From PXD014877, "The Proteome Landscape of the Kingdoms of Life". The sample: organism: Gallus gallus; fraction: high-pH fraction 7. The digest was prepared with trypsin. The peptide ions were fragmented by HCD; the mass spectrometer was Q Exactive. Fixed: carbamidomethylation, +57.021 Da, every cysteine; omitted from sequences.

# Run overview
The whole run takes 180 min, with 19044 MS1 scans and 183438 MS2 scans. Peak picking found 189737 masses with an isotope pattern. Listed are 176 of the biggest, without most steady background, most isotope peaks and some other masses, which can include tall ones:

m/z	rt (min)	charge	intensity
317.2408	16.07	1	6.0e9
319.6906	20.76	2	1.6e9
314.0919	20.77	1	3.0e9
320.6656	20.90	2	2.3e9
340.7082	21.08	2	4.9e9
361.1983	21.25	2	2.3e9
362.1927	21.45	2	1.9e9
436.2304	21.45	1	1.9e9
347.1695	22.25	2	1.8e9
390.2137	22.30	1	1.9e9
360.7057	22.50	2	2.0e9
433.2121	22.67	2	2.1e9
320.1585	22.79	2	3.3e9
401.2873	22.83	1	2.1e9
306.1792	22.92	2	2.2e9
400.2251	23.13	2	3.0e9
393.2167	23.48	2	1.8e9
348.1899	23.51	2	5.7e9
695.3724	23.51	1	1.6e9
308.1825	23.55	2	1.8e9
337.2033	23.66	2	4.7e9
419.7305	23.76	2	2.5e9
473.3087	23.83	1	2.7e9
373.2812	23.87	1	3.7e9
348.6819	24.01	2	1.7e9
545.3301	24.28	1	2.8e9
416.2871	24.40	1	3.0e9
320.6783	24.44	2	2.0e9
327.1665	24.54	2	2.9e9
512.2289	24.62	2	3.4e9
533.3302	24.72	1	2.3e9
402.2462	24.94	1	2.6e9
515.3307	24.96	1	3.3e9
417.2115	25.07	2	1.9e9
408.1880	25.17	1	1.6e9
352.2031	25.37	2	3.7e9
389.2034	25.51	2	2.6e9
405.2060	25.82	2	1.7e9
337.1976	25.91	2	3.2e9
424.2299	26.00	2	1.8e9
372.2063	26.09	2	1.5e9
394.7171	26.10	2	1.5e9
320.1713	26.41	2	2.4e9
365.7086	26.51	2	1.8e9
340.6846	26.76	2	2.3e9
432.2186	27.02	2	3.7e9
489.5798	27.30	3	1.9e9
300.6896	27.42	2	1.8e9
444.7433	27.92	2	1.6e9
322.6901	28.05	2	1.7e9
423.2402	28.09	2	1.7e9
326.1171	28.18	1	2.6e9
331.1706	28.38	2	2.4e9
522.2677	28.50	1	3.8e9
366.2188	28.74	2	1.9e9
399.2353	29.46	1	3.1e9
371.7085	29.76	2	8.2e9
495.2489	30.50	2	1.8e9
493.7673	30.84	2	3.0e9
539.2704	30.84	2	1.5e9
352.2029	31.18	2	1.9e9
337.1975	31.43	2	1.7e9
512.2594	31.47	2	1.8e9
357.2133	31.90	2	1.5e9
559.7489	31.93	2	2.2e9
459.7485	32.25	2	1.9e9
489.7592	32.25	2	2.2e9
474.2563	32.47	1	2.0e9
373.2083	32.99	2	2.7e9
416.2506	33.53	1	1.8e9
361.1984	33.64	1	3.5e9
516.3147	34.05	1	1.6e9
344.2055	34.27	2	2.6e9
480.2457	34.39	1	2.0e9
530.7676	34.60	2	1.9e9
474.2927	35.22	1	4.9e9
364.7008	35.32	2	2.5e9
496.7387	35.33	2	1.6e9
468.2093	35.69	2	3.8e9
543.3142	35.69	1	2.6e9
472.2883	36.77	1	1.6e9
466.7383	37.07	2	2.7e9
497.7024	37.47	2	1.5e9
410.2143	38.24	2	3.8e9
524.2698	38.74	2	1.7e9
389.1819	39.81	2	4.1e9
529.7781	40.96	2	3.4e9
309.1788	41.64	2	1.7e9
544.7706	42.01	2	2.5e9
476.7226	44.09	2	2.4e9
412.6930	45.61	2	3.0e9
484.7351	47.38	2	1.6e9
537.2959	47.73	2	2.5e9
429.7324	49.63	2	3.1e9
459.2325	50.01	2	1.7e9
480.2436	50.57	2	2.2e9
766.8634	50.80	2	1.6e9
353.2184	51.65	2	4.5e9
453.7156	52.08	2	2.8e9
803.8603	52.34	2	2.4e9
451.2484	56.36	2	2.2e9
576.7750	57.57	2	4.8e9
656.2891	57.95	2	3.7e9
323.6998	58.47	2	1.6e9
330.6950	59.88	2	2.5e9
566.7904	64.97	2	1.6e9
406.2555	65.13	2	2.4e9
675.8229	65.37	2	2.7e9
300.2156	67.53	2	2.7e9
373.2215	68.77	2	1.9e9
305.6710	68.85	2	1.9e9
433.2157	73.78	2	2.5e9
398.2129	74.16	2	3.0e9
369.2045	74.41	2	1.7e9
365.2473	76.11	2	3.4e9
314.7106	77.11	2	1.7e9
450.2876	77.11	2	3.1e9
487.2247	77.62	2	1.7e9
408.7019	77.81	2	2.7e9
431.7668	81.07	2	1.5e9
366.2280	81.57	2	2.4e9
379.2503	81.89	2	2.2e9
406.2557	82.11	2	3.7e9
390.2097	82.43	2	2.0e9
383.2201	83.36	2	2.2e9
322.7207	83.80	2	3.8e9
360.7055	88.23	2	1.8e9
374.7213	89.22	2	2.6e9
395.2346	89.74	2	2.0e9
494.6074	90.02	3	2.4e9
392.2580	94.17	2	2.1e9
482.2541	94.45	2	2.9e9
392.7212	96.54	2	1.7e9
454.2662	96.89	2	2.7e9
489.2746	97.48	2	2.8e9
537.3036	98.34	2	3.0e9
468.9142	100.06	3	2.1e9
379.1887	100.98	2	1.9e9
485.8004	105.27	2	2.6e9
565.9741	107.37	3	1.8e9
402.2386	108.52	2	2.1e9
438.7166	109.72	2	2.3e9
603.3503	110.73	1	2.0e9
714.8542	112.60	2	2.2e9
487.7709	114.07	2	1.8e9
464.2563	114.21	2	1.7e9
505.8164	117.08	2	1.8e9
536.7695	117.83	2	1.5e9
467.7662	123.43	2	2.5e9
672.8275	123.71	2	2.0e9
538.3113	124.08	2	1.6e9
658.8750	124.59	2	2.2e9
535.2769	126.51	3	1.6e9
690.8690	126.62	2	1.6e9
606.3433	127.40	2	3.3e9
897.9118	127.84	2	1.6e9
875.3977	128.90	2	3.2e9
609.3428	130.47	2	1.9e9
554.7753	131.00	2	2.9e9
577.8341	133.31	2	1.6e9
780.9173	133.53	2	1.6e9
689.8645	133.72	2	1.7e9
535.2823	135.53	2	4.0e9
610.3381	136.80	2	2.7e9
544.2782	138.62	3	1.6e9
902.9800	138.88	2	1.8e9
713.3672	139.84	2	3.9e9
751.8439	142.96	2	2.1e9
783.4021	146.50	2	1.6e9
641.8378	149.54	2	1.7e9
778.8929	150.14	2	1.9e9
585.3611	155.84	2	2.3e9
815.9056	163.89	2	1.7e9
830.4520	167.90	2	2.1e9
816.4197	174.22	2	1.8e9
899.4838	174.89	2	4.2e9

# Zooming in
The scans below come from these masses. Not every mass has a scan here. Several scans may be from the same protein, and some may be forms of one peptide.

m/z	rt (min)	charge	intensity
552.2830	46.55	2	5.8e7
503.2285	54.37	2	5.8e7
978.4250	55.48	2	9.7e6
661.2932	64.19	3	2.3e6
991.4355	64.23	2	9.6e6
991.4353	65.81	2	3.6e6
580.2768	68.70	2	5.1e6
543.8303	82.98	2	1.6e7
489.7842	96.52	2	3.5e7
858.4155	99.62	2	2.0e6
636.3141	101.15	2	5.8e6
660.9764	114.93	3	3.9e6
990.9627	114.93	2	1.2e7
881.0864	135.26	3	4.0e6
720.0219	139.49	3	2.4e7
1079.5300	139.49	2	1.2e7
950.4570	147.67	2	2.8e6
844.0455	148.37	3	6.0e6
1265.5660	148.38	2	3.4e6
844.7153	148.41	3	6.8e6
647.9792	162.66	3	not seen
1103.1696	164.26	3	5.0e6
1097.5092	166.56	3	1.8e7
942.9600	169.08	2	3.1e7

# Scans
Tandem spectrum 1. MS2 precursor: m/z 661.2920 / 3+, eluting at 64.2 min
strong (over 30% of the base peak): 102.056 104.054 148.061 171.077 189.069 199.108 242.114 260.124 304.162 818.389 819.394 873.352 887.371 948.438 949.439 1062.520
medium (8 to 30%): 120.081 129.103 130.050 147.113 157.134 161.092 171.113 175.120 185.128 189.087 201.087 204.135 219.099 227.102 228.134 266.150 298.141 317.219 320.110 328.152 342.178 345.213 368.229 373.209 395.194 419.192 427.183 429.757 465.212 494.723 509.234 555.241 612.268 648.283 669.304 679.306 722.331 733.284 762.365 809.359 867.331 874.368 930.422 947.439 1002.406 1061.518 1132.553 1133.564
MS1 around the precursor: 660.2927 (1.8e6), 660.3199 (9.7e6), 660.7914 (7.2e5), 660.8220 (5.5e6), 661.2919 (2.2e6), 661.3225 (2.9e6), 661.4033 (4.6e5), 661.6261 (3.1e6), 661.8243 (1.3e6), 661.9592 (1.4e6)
Match: [Delta:H(2)C(2)]-TAEPPAENTSAPEAEQGGAE
Estimated confidence: long shot
Also possible: nothing close
Assignments: imm E = 102.056, y1-H2O = 130.050, y1 = 148.061, a2 = 171.113, b2 = 199.108, y2-H2O = 201.087, y2 = 219.099, b3 = 328.152, b7 = 722.331, y9 = 887.371

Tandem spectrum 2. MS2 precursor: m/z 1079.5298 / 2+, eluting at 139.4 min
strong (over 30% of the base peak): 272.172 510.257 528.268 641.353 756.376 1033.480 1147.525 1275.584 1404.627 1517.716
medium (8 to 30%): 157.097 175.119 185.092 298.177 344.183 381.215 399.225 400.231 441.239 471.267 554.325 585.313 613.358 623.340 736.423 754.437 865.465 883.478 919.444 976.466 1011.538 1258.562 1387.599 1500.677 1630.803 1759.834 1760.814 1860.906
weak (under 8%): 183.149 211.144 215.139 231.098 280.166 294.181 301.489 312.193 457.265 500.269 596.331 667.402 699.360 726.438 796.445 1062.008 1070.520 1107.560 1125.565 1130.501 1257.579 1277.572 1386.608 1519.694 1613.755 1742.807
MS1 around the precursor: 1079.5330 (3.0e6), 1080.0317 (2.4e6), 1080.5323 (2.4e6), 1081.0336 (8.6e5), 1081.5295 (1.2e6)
Match: SPITELLEQNGGYGNNAQPR
Estimated confidence: near certain
Also possible: nothing close
Assignments: a2 = 157.097, y1 = 175.119, int(PI-CO) = 183.149, b2 = 185.092, int(PI) = 211.144, int(IT) = 215.139, int(TE) = 231.098, y2 = 272.172, b3-H2O = 280.166, int(PIT-H2O) = 294.181, b3 = 298.177, int(PIT) = 312.193, int(ITE) = 344.183, b4-H2O = 381.215, b4 = 399.225, y3 = 400.231, int(PITE) = 441.239, int(ITEL) = 457.265, y4 = 471.267, b5-H2O = 510.257, b5 = 528.268, y5 = 585.313, a6 = 613.358, b6-H2O = 623.340, b6 = 641.353, int(PITELL) = 667.402, y6 = 699.360, a7 = 726.438, b7-H2O = 736.423, b7 = 754.437, y7 = 756.376, b8-H2O = 865.465, b8 = 883.478, y8 = 919.444, y9 = 976.466, b9 = 1011.538, y10 = 1033.480, precursor-H2O²⁺ = 1070.520, b10-H2O = 1107.560, y11-NH3 = 1130.501, y11 = 1147.525, y12-NH3 = 1258.562, y12 = 1275.584, y13-H2O = 1386.608, y13-NH3 = 1387.599, y13 = 1404.627, y14-NH3 = 1500.677, y14 = 1517.716, y15-NH3 = 1613.755, y15 = 1630.803, y16-NH3 = 1742.807, y16 = 1759.834, y17 = 1860.906

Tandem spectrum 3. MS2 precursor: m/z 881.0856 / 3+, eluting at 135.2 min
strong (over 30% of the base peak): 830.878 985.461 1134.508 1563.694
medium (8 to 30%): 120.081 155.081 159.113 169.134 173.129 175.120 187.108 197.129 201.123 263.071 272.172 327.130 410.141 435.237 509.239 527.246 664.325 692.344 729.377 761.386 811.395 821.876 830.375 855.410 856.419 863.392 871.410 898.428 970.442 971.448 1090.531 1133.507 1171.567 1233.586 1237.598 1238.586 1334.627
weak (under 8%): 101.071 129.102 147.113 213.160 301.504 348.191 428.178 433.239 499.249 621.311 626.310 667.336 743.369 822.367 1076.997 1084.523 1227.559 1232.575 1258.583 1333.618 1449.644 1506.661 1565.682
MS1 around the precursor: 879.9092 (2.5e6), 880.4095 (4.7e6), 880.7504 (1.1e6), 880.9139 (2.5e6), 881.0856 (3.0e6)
Match: SLFEGQVFTTGSQSSVSSGSSFSQAK as its M+1 isotope
Estimated confidence: very likely
Also possible: nothing close
Assignments: imm Q = 101.071, imm F = 120.081, y1-H2O = 129.102, y1 = 147.113, a2 = 173.129, b2 = 201.123, b3 = 348.191, y4 = 433.239, y6 = 667.336, b7-H2O = 743.369, b7 = 761.386, y8 = 811.395, y9 = 898.428, y10 = 985.461, y11 = 1084.523, y12 = 1171.567, y13 = 1258.583

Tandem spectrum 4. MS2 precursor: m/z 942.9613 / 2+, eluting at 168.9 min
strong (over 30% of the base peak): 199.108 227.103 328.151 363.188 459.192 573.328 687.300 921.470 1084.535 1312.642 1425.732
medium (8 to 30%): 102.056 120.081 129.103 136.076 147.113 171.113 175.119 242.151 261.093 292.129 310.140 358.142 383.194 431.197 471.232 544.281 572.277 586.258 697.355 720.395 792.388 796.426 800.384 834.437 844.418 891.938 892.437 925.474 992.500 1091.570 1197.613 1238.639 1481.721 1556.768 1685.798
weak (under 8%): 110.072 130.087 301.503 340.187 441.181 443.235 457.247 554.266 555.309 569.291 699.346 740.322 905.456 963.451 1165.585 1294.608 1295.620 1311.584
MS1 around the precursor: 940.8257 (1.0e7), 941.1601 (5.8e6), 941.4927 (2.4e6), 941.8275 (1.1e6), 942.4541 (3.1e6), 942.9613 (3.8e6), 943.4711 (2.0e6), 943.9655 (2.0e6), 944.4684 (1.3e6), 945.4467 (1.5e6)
Match: TPEMIDLYSNFPISEK as its M+1 isotope
Estimated confidence: near certain
Also possible: nothing close
Assignments: imm E = 102.056, imm F = 120.081, y1-H2O = 129.103, y1-NH3 = 130.087, imm Y = 136.076, y1 = 147.113, a2 = 171.113, b2 = 199.108, int(PE) = 227.103, int(EM) = 261.093, b3-H2O = 310.140, b3 = 328.151, int(PEM) = 358.142, y3 = 363.188, a4 = 431.197, b4-H2O = 441.181, b4 = 459.192, a5 = 544.281, b5-H2O = 554.266, y5-H2O = 555.309, b5 = 572.277, y5 = 573.328, int(PEMID) = 586.258, b6 = 687.300, y6 = 720.395, b7 = 800.384, y7 = 834.437, y15²⁺ = 891.938, y15²⁺ M+1 = 892.437, y8 = 921.470, b8 = 963.451, y9 = 1084.535, y10 = 1197.613, y11-NH3 = 1295.620, b11 = 1311.584, y11 = 1312.642, y12 = 1425.732, y13 = 1556.768, y14 = 1685.798

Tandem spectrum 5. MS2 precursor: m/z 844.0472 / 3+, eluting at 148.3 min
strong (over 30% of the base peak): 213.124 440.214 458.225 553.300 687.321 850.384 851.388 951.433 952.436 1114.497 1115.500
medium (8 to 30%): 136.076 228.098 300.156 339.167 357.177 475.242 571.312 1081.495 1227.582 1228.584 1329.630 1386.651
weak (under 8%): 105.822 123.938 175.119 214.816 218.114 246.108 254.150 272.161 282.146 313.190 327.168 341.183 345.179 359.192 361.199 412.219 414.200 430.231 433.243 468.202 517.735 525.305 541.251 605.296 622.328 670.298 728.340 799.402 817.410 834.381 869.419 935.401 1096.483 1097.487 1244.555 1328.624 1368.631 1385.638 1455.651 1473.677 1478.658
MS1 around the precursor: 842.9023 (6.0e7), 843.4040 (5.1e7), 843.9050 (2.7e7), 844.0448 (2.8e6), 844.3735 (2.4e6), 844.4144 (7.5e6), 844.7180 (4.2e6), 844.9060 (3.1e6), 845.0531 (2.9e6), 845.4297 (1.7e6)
Match: LCDFGSATTVAYYPDYSWSAQK
Estimated confidence: toss-up
Also possible: nothing close
Assignments: imm Y = 136.076, y4 = 433.243, y9²⁺ = 541.251, y7 = 869.419, b9-H2O = 935.401, y9 = 1081.495, y10 = 1244.555, y12 = 1478.658

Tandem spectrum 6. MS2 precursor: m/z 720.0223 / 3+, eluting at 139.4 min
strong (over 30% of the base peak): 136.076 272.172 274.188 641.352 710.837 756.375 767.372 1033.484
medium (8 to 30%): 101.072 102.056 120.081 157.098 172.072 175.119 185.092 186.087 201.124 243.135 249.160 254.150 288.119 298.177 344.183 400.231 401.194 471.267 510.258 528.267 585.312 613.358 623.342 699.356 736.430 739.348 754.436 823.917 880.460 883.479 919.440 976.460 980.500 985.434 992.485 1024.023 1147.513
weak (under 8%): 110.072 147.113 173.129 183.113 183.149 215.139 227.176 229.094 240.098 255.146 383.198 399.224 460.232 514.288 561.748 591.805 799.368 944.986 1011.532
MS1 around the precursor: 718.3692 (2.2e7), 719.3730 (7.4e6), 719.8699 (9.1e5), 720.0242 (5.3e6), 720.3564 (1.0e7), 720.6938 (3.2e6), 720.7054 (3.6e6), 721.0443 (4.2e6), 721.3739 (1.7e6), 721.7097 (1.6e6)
The same neutral mass as scan 2, in a different charge state and at about the same time. The peaks in common include that scan's y3, y4, y5, y6, y7, y8, y9 and y10.
Match: SPITELLEQNGGYGNNAQPR
Estimated confidence: near certain
Also possible: nothing close
Assignments: imm Q = 101.072, imm E = 102.056, imm Y = 136.076, a2 = 157.098, int(NG) = 172.072, y1 = 175.119, b2 = 185.092, int(NA) = 186.087, int(IT) = 215.139, int(LL) = 227.176, int(NN) = 229.094, int(EL) = 243.135, y2-NH3 = 255.146, y2 = 272.172, b3 = 298.177, int(ITE) = 344.183, b4 = 399.224, y3 = 400.231, y4 = 471.267, b5-H2O = 510.258, b5 = 528.267, y5 = 585.312, a6 = 613.358, b6-H2O = 623.342, b6 = 641.352, y6 = 699.356, b7-H2O = 736.430, y7-NH3 = 739.348, b7 = 754.436, y7 = 756.375, b8 = 883.479, y8 = 919.440, y9 = 976.460, b9 = 1011.532, y10 = 1033.484

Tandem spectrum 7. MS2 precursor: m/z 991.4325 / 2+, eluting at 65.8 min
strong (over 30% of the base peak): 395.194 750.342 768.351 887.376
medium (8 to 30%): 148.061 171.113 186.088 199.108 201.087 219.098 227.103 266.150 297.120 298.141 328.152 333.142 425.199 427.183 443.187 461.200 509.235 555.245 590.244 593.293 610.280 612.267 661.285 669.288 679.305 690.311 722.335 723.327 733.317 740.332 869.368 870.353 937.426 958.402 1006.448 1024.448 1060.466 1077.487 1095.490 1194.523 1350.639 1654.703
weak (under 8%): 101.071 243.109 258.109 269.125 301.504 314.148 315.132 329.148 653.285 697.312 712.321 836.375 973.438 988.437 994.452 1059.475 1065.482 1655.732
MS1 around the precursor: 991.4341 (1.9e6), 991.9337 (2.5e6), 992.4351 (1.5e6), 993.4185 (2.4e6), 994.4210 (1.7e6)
Match: [Delta:H(2)C(2)]-TAEPPAENTSAPEAEQGGAE
Estimated confidence: likely
Also possible: nothing close
Assignments: imm Q = 101.071, y1 = 148.061, a2 = 171.113, int(QG) = 186.088, b2 = 199.108, y2-H2O = 201.087, y2 = 219.098, int(EP) = 227.103, int(QGG) = 243.109, y3-H2O = 258.109, int(PPA) = 266.150, int(AEP) = 298.141, int(QGGA) = 314.148, y4-H2O = 315.132, b3 = 328.152, int(AEQ) = 329.148, y4 = 333.142, int(AEPP) = 395.194, b4 = 425.199, int(PEAE) = 427.183, y5-H2O = 443.187, y5 = 461.200, int(PPAEN) = 509.235, int(PEAEQ) = 555.245, y6 = 590.244, b6 = 593.293, int(PPAENT) = 610.280, int(PEAEQG) = 612.267, y7 = 661.285, b7 = 722.335, b8 = 836.375, y9-H2O = 869.368, y9-NH3 = 870.353, y9 = 887.376, b9 = 937.426, y10 = 958.402, b10-H2O = 1006.448, b10 = 1024.448, b11-H2O = 1077.487, b11 = 1095.490, y17 = 1654.703

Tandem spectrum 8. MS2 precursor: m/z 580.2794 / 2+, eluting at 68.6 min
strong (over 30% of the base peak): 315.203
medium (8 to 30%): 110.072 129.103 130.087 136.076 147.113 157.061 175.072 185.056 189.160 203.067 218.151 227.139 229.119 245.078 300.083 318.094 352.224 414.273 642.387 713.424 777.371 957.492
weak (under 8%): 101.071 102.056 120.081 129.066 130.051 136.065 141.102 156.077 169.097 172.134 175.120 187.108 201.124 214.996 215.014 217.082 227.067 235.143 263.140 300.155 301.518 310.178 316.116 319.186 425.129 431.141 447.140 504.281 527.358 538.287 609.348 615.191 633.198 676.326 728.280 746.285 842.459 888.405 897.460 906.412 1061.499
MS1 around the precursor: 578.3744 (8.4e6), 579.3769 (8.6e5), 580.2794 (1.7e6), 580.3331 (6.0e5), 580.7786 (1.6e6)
Match: N[Deamidated]SDEADLVPAK
Estimated confidence: near certain
Also possible: nothing close
Assignments: imm E = 102.056, y1-H2O = 129.103, y1-NH3 = 130.087, int(PA-CO) = 141.102, y1 = 147.113, int(PA) = 169.097, a2 = 175.072, b2-H2O = 185.056, y2-NH3 = 201.124, b2 = 203.067, int(DE-CO) = 217.082, y2 = 218.151, int(DE-H2O) = 227.067, int(DL) = 229.119, int(DE) = 245.078, b3-H2O = 300.083, int(ADL) = 300.155, y3 = 315.203, int(DEA) = 316.116, b3 = 318.094, y4 = 414.273, int(DEAD) = 431.141, b4 = 447.140, y5 = 527.358, b6-H2O = 615.191, b6 = 633.198, y6 = 642.387, y7 = 713.424, b7-H2O = 728.280, b7 = 746.285, y8 = 842.459, y9 = 957.492

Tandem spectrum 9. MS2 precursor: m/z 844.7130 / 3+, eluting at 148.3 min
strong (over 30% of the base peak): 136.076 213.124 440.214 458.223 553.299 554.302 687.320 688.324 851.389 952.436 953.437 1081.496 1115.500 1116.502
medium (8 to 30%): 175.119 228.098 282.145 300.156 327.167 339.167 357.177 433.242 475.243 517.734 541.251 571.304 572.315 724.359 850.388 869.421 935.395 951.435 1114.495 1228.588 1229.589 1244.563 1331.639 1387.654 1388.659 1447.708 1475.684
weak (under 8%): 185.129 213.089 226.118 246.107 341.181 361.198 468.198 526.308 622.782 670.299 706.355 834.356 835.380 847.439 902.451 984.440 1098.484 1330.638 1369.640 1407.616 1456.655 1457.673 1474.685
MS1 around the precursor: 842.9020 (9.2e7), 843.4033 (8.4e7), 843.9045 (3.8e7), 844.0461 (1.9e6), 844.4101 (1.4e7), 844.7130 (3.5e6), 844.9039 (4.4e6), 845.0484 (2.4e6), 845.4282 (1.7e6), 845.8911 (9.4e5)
Match: LCDFGSATTVAYYPDYSWSAQK as its M+2 isotope
Estimated confidence: very likely
Also possible: nothing close
Assignments: imm Y = 136.076, y4 = 433.242, y9²⁺ = 541.251, y10²⁺ = 622.782, y6 = 706.355, b8-H2O = 834.356, y7 = 869.421, b9-H2O = 935.395, y8 = 984.440, y9 = 1081.496, y10 = 1244.563, y11 = 1407.616

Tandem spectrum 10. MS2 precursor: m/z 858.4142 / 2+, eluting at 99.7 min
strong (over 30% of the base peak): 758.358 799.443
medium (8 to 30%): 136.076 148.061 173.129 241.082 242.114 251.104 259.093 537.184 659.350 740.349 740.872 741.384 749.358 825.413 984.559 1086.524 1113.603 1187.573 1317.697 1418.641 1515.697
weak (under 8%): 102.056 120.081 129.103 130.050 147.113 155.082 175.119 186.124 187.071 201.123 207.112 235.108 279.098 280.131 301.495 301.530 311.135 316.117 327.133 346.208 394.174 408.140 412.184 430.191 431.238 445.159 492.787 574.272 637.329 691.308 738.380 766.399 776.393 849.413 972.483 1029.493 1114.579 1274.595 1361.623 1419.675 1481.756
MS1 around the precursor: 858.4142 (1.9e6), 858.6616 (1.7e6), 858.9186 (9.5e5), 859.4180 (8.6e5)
Match: SLPGSSTGGFSTSGFAQK
Estimated confidence: near certain
Also possible: nothing close
Assignments: imm F = 120.081, y1-H2O = 129.103, y1 = 147.113, int(PG) = 155.082, a2 = 173.129, b2 = 201.123, int(FS-CO) = 207.112, int(FS) = 235.108, int(PGS) = 242.114, y3 = 346.208, int(PGSST) = 430.191, y6 = 637.329, y7 = 738.380, y16-H2O²⁺ = 749.358, y16²⁺ = 758.358, y8 = 825.413, precursor-H2O²⁺ = 849.413, y9 = 972.483, y10 = 1029.493, y11 = 1086.524, y12 = 1187.573, y13 = 1274.595, y14 = 1361.623, y15 = 1418.641, y16 = 1515.697

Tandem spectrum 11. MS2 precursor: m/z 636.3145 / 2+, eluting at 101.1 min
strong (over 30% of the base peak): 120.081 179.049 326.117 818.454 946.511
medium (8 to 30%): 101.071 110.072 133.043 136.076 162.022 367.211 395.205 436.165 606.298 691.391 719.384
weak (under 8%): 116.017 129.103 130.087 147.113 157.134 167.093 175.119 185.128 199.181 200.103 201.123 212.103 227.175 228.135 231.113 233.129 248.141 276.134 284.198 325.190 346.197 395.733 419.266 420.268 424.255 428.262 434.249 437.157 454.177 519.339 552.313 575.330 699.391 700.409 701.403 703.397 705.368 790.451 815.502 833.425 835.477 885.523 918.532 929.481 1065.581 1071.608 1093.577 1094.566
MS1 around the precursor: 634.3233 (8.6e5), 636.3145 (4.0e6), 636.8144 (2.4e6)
Match: LSGHPNIVQFC
Estimated confidence: near certain
Also possible: nothing close
Assignments: imm Q = 101.071, imm H = 110.072, imm F = 120.081, imm C(cam) = 133.043, y1 = 179.049, b2 = 201.123, int(PN) = 212.103, int(NI) = 228.135, int(QF-CO) = 248.141, int(QF) = 276.134, int(PNI) = 325.190, y2 = 326.117, a4 = 367.211, b4 = 395.205, int(PNIV) = 424.255, y3-H2O = 436.165, y3 = 454.177, int(PNIVQ) = 552.313, b6 = 606.298, a7 = 691.391, b7 = 719.384, b8 = 818.454, b9-NH3 = 929.481, b9 = 946.511, a10 = 1065.581, b10 = 1093.577

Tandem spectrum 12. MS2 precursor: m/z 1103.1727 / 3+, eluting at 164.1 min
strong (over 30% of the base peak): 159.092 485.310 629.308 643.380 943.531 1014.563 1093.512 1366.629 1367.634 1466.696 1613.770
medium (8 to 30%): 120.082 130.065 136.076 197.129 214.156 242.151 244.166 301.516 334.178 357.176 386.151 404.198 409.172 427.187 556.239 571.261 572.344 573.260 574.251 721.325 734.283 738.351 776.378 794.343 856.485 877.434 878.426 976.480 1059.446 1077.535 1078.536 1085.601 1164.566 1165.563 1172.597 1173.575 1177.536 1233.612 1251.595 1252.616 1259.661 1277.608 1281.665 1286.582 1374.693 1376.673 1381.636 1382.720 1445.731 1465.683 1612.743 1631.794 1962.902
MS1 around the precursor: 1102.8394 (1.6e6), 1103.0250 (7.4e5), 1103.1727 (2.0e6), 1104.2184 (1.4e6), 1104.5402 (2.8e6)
Match: M[Oxidation]SSSTSHPDLLGGWDSWADSSAASNVASPQLK as its M+2 isotope
Estimated confidence: very likely
Also possible: nothing close
Assignments: imm W = 159.092, y4 = 485.310, y5 = 572.344, y6 = 643.380, b7 = 734.283, b15²⁺ = 794.343, y8 = 856.485, y9 = 943.531, y10 = 1014.563, b10 = 1059.446, y11 = 1085.601, y13 = 1259.661, y25-H2O²⁺ = 1277.608, b13 = 1286.582, y14 = 1374.693, y15 = 1445.731, y16 = 1631.794

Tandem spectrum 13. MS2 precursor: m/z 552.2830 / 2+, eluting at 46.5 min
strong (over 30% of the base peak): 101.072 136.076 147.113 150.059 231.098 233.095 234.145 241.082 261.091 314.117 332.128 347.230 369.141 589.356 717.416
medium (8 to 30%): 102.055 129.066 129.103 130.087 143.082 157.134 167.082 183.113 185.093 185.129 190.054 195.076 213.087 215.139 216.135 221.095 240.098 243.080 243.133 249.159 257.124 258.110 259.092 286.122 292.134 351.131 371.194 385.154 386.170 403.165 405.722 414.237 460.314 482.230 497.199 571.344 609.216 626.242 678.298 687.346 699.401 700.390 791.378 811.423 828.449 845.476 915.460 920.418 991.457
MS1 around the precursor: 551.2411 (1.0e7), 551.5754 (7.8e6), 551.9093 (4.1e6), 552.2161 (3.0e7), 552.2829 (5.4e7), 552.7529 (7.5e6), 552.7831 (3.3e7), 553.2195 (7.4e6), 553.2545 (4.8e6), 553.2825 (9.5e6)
Match: EEQQEILSK
Estimated confidence: near certain
Also possible: nothing close
Assignments: imm Q = 101.072, a1 = 102.055, y1-H2O = 129.103, y1-NH3 = 130.087, y1 = 147.113, int(EI-CO) = 215.139, y2-H2O = 216.135, a2 = 231.098, y2 = 234.145, int(EQ-H2O) = 240.098, b2-H2O = 241.082, int(EI) = 243.133, int(QQ) = 257.124, int(EQ) = 258.110, b2 = 259.092, y3 = 347.230, b3-H2O = 369.141, int(QEI) = 371.194, int(EQQ) = 386.170, y7-H2O²⁺ = 414.237, y4 = 460.314, b4-H2O = 497.199, y5-H2O = 571.344, y5 = 589.356, b5-H2O = 626.242, y6-H2O = 699.401, y6-NH3 = 700.390, y6 = 717.416, y7-NH3 = 828.449, y7 = 845.476

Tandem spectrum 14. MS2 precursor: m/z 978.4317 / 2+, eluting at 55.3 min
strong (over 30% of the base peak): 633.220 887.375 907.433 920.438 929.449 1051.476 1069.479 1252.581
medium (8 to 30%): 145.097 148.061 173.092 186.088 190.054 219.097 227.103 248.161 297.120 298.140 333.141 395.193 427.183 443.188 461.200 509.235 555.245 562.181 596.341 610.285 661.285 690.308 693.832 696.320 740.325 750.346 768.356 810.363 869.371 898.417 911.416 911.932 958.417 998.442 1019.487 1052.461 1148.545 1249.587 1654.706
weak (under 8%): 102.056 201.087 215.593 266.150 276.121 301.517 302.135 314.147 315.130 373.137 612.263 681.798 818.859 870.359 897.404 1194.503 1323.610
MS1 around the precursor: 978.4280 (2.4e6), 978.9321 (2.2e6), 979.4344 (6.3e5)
Match: TAEPPAENTSAPEAEQGGAE
Estimated confidence: near certain
Also possible: nothing close
Assignments: imm E = 102.056, a2 = 145.097, y1 = 148.061, b2 = 173.092, int(QG) = 186.088, y2-H2O = 201.087, y2 = 219.097, int(EP) = 227.103, int(PPA) = 266.150, y3 = 276.121, int(AEP) = 298.140, b3 = 302.135, int(QGGA) = 314.147, y4-H2O = 315.130, y4 = 333.141, int(AEPP) = 395.193, int(PEAE) = 427.183, y5-H2O = 443.188, y5 = 461.200, int(PPAEN) = 509.235, int(PEAEQ) = 555.245, int(PPAENT) = 610.285, int(PEAEQG) = 612.263, y7 = 661.285, b7 = 696.320, b8 = 810.363, y9-H2O = 869.371, y9-NH3 = 870.359, y9 = 887.375, b9 = 911.416, y10 = 958.417, b10 = 998.442, b11-H2O = 1051.476, b11-NH3 = 1052.461, b11 = 1069.479, y17 = 1654.706

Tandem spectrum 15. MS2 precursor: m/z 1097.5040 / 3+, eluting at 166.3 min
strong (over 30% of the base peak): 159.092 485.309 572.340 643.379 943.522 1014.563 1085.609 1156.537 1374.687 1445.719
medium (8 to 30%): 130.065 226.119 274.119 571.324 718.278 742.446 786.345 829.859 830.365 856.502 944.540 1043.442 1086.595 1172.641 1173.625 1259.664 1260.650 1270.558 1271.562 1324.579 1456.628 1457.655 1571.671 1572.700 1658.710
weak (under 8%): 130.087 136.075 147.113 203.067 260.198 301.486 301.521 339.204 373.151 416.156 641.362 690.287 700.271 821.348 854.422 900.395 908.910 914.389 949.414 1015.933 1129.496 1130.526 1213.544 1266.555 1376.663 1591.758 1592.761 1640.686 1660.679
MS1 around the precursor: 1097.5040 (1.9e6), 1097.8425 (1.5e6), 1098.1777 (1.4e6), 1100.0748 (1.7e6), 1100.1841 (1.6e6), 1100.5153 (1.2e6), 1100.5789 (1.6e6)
Match: MSSSTSHPDLLGGWDSWADSSAASNVASPQLK as its M+1 isotope
Estimated confidence: near certain
Also possible: nothing close
Assignments: y1-NH3 = 130.087, y1 = 147.113, imm W = 159.092, int(DS) = 203.067, int(PQ) = 226.119, y2 = 260.198, int(SW) = 274.119, int(PQL) = 339.204, int(WAD) = 373.151, int(GGWD) = 416.156, y4 = 485.309, y5 = 572.340, y6 = 643.379, a7 = 690.287, b7-H2O = 700.271, b7 = 718.278, y7 = 742.446, b15²⁺ = 786.345, b16²⁺ = 829.859, b16²⁺ M+1 = 830.365, y8 = 856.502, y18-NH3²⁺ = 908.910, y9 = 943.522, b18-H2O²⁺ = 949.414, y10 = 1014.563, b19²⁺ = 1015.933, b10 = 1043.442, y11 = 1085.609, b22-H2O²⁺ = 1129.496, b11 = 1156.537, y12 = 1172.641, b12 = 1213.544, y13 = 1259.664, b13 = 1270.558, b13 M+1 = 1271.562, y14 = 1374.687, y15 = 1445.719, b14 = 1456.628, b15 = 1571.671, b16-H2O = 1640.686, b16 = 1658.710

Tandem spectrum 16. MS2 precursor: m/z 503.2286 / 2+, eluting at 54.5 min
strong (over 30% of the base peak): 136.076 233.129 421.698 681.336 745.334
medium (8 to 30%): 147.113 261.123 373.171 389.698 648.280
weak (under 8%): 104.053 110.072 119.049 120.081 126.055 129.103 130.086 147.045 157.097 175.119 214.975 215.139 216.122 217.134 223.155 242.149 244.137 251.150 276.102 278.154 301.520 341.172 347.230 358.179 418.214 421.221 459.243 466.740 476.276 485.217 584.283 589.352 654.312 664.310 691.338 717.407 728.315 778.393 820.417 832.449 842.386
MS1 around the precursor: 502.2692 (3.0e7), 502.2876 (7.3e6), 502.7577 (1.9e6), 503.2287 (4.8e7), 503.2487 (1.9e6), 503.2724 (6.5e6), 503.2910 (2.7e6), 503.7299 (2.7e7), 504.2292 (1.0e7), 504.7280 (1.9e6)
Match: YPPYYM[Oxidation]R
Estimated confidence: very likely
Also possible: nothing close
Assignments: imm M = 104.053, imm Y = 136.076, y1 = 175.119, a2 = 233.129, b2 = 261.123, y5-CH4SO²⁺ = 341.172, b3 = 358.179, y5²⁺ = 373.171, y6-CH4SO²⁺ = 389.698, y3-CH4SO = 421.221, y6²⁺ = 421.698, y3 = 485.217, y4-CH4SO = 584.283, y4 = 648.280, y5-CH4SO = 681.336, y5-NH3 = 728.315, y5 = 745.334, y6-CH4SO = 778.393, y6 = 842.386

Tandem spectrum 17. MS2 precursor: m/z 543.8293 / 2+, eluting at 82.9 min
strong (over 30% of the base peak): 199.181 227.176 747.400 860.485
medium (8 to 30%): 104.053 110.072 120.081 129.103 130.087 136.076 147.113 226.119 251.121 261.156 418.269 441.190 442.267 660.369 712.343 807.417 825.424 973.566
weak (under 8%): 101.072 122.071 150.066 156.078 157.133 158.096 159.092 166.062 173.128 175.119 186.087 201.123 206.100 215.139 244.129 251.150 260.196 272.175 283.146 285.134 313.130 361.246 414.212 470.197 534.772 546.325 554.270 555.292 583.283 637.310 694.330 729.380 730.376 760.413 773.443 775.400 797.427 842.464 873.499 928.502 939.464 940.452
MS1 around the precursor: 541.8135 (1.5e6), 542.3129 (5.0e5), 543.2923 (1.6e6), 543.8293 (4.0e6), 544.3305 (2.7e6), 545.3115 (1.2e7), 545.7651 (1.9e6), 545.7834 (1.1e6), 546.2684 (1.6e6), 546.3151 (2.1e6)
Match: LLISNQGTIK
Estimated confidence: likely
Also possible: LLLSNQGTIK - long shot
The I/L forms fit the peaks equally well.
Assignments, assuming the first: imm Q = 101.072, y1-H2O = 129.103, y1-NH3 = 130.087, y1 = 147.113, int(IS-CO) = 173.128, int(QG) = 186.087, a2 = 199.181, int(IS) = 201.123, int(TI) = 215.139, b2 = 227.176, y2 = 260.196, y3 = 361.246, y4 = 418.269, y5 = 546.325, y6 = 660.369, y7-NH3 = 730.376, y7 = 747.400, y8 = 860.485, y9 = 973.566

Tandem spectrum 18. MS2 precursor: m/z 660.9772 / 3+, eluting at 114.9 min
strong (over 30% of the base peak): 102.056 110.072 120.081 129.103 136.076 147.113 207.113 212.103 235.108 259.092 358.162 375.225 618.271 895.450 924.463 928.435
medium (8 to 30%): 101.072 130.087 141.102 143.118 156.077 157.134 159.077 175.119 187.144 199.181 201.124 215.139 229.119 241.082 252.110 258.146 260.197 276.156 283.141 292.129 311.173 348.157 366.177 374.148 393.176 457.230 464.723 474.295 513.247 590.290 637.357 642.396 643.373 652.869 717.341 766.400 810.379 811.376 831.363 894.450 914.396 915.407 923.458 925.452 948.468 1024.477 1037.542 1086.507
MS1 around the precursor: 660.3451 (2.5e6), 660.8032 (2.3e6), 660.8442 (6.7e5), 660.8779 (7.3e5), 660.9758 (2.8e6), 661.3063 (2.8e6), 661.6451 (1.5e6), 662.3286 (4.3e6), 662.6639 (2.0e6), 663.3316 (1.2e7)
Match: VEEVLEEEEEEYVVEK
Estimated confidence: near certain
Also possible: nothing close
Assignments: imm E = 102.056, y1-H2O = 129.103, y1-NH3 = 130.087, imm Y = 136.076, y1 = 147.113, a2 = 201.124, b2 = 229.119, y2-H2O = 258.146, y2 = 276.156, b3 = 358.162, y3 = 375.225, b4 = 457.230, y4 = 474.295, y5 = 637.357, y6 = 766.400, y7 = 895.450, y8 = 1024.477

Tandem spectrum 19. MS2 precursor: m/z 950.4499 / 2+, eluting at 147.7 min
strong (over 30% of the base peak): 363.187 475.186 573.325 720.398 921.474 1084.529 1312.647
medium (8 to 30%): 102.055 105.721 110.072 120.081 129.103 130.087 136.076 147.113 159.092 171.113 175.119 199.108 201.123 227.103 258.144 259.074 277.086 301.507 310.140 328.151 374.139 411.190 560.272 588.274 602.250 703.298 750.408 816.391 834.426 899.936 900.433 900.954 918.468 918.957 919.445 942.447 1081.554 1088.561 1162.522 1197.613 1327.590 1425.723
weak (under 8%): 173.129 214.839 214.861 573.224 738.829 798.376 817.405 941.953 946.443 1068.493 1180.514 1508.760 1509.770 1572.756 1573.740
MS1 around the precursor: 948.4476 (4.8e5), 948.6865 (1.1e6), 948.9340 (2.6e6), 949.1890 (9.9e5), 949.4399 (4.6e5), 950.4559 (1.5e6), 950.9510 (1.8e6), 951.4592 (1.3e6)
Match: TPEM[Oxidation]IDLYSNFPISEK
Estimated confidence: very likely
Also possible: nothing close
Assignments: imm E = 102.055, imm F = 120.081, y1-H2O = 129.103, y1-NH3 = 130.087, imm Y = 136.076, y1 = 147.113, a2 = 171.113, int(IS-CO) = 173.129, b2 = 199.108, int(IS) = 201.123, int(PE) = 227.103, y2-H2O = 258.144, int(EM[Oxidation]-H2O) = 259.074, int(EM[Oxidation]) = 277.086, b3-H2O = 310.140, b3 = 328.151, y3 = 363.187, int(PEM[Oxidation]) = 374.139, b4-CH4SO = 411.190, b4 = 475.186, a5 = 560.272, y5 = 573.325, b5 = 588.274, int(PEM[Oxidation]ID) = 602.250, b6 = 703.298, y6 = 720.398, b7-H2O = 798.376, b7 = 816.391, y7-NH3 = 817.405, y7 = 834.426, y15²⁺ = 899.936, y15²⁺ M+1 = 900.433, y8 = 921.474, precursor-NH3²⁺ = 941.953, precursor-NH3²⁺ M+1 = 942.447, y9 = 1084.529, b10-H2O = 1162.522, b10 = 1180.514, y10 = 1197.613, y11 = 1312.647, b11 = 1327.590, y12 = 1425.723, y13-CH4SO = 1508.760, y13-CH4SO M+1 = 1509.770, y13 = 1572.756

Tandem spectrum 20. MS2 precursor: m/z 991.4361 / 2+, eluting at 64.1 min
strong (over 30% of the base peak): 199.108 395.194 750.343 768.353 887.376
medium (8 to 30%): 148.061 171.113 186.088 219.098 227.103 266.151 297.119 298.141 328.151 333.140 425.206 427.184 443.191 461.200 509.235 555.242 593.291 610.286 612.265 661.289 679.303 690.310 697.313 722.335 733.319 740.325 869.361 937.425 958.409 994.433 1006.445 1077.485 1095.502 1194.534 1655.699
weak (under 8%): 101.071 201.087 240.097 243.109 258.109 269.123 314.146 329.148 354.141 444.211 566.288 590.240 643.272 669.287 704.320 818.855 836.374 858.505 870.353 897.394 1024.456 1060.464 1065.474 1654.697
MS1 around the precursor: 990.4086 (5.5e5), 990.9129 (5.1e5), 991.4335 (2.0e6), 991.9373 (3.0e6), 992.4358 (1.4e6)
Compared with scan 14, the neutral mass is about 26.01 Da heavier. The peaks in common include scan 14's y1, y2, y4, y5, y7, y9, y10 and y17. Moved by the same mass: scan 14's b2 to 199.108, b3 to 328.151, b7 to 722.335, b8 to 836.374, b9 to 937.425.
Match: [Delta:H(2)C(2)]-TAEPPAENTSAPEAEQGGAE
Estimated confidence: likely
Also possible: nothing close
Assignments: imm Q = 101.071, y1 = 148.061, a2 = 171.113, int(QG) = 186.088, b2 = 199.108, y2-H2O = 201.087, y2 = 219.098, int(EP) = 227.103, int(QGG) = 243.109, y3-H2O = 258.109, int(PPA) = 266.151, int(AEP) = 298.141, int(QGGA) = 314.146, b3 = 328.151, int(AEQ) = 329.148, y4 = 333.140, int(AEPP) = 395.194, b4 = 425.206, int(PEAE) = 427.184, y5-H2O = 443.191, y5 = 461.200, int(PPAEN) = 509.235, int(PEAEQ) = 555.242, y6 = 590.240, b6 = 593.291, int(PPAENT) = 610.286, int(PEAEQG) = 612.265, y7-H2O = 643.272, y7 = 661.289, b7-H2O = 704.320, b7 = 722.335, b8 = 836.374, y9-H2O = 869.361, y9-NH3 = 870.353, y9 = 887.376, b9 = 937.425, y10 = 958.409, b10-H2O = 1006.445, b10 = 1024.456, b11-H2O = 1077.485, b11 = 1095.502, y17 = 1654.697, y17 M+1 = 1655.699

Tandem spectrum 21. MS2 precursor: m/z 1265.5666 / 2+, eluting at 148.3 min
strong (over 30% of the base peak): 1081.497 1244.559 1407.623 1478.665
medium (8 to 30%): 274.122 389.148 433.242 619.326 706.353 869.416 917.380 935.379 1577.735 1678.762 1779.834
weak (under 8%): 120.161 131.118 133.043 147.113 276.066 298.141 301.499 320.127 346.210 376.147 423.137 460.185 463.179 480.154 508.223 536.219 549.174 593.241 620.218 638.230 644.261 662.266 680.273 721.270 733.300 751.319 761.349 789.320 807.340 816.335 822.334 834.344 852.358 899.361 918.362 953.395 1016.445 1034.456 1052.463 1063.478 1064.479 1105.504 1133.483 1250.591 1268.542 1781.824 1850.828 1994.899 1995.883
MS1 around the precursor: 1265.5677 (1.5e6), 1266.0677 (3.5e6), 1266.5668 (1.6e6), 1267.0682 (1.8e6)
Match: LCDFGSATTVAYYPDYSWSAQK
Estimated confidence: near certain
Also possible: nothing close
Assignments: imm C(cam) = 133.043, y1 = 147.113, b2 = 274.122, int(CD) = 276.066, int(DFG) = 320.127, y3 = 346.210, b3 = 389.148, int(CDF) = 423.137, y4 = 433.242, int(PDYS) = 463.179, int(CDFG) = 480.154, a4 = 508.223, b4 = 536.219, b5 = 593.241, y5 = 619.326, b6-H2O = 662.266, b6 = 680.273, y6 = 706.353, b7-H2O = 733.300, b7 = 751.319, b8-H2O = 834.344, b8 = 852.358, y7 = 869.416, b9 = 953.395, b10-H2O = 1034.456, b10 = 1052.463, y9-H2O = 1063.478, y9-NH3 = 1064.479, y9 = 1081.497, b11-H2O = 1105.504, y10 = 1244.559, y11 = 1407.623, y12 = 1478.665, y13 = 1577.735, y14 = 1678.762, y15 = 1779.834, y18 = 1994.899

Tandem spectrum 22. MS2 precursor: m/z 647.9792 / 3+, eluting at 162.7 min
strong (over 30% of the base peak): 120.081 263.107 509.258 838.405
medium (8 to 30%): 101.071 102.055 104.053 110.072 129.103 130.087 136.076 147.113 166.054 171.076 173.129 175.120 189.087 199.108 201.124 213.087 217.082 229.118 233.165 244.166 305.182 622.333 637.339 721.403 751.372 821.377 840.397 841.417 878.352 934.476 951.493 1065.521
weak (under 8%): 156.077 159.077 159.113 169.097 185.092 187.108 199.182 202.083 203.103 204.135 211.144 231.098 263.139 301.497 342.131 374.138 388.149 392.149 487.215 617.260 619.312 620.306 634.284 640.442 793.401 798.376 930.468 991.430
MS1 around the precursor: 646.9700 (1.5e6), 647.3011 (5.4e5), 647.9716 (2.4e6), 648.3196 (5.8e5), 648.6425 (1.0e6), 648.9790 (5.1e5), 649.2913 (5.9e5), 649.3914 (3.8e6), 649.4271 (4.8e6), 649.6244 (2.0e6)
Match: VSANDFEDLLSNQGFSAK
Estimated confidence: near certain
Also possible: nothing close
Assignments: imm Q = 101.071, imm E = 102.055, imm F = 120.081, y1-H2O = 129.103, y1-NH3 = 130.087, y1 = 147.113, a2 = 159.113, b2-H2O = 169.097, b2 = 187.108, y2-NH3 = 201.124, y3 = 305.182, int(SAND) = 388.149, b5 = 487.215, b6-NH3 = 617.260, y6-NH3 = 620.306, b6 = 634.284, y7 = 751.372, y8-NH3 = 821.377, y8 = 838.405, b8 = 878.352, y9 = 951.493, b9 = 991.430

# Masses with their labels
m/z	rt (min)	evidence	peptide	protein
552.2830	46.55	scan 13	EEQQEILSK	GAK
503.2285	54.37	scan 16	YPPYYM[Oxidation]R	YBX1
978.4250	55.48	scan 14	TAEPPAENTSAPEAEQGGAE	YBX1
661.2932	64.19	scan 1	[Delta:H(2)C(2)]-TAEPPAENTSAPEAEQGGAE (only a guess)	YBX1, if the peptide is right
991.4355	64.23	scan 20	[Delta:H(2)C(2)]-TAEPPAENTSAPEAEQGGAE (uncertain)	YBX1, if the peptide is right
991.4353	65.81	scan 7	[Delta:H(2)C(2)]-TAEPPAENTSAPEAEQGGAE (uncertain)	YBX1, if the peptide is right
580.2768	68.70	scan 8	N[Deamidated]SDEADLVPAK	CBX1
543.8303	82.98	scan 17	LLISNQGTIK (I or L uncertain)	GAK
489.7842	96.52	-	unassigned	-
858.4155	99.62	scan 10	SLPGSSTGGFSTSGFAQK	GAK
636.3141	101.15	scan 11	LSGHPNIVQFC	GAK
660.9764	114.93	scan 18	VEEVLEEEEEEYVVEK	CBX1
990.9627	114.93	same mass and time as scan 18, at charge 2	VEEVLEEEEEEYVVEK	CBX1
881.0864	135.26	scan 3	SLFEGQVFTTGSQSSVSSGSSFSQAK as its M+1 isotope	GAK
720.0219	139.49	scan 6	SPITELLEQNGGYGNNAQPR	GAK
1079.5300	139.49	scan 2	SPITELLEQNGGYGNNAQPR	GAK
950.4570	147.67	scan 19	TPEM[Oxidation]IDLYSNFPISEK	GAK
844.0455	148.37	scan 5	LCDFGSATTVAYYPDYSWSAQK (uncertain)	GAK, if the peptide is right
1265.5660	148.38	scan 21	LCDFGSATTVAYYPDYSWSAQK	GAK
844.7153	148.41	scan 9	LCDFGSATTVAYYPDYSWSAQK as its M+2 isotope	GAK
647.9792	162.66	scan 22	VSANDFEDLLSNQGFSAK	GAK
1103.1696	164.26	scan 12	M[Oxidation]SSSTSHPDLLGGWDSWADSSAASNVASPQLK as its M+2 isotope	GAK
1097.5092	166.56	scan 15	MSSSTSHPDLLGGWDSWADSSAASNVASPQLK as its M+1 isotope	GAK
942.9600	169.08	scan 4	TPEMIDLYSNFPISEK as its M+1 isotope	GAK

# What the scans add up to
- Scans 2, 3, 4, 6, 9, 10, 11, 12, 13, 15, 17, 19, 21 and 22: 10 peptides of Cyclin-G-associated kinase (GAK, A0A8V0YRN4). These scans cover residues 116-126, 203-234, 252-267, 350-369, 771-779, 1057-1114, 1130-1147 and 1207-1224 of its 1343 residues. Scan 5 may belong here too.
- Scans 8 and 18: 2 peptides of Chromobox protein homolog 1 (CBX1, P83916, Homo sapiens). These scans cover residues 10-25 and 140-150 of its 185 residues.
- Scans 14 and 16: 2 peptides of Y-box-binding protein 1 (YBX1, Q06066). These scans cover residues 190-196 and 302-321 of its 321 residues. Scans 1, 7 and 20 may belong here too.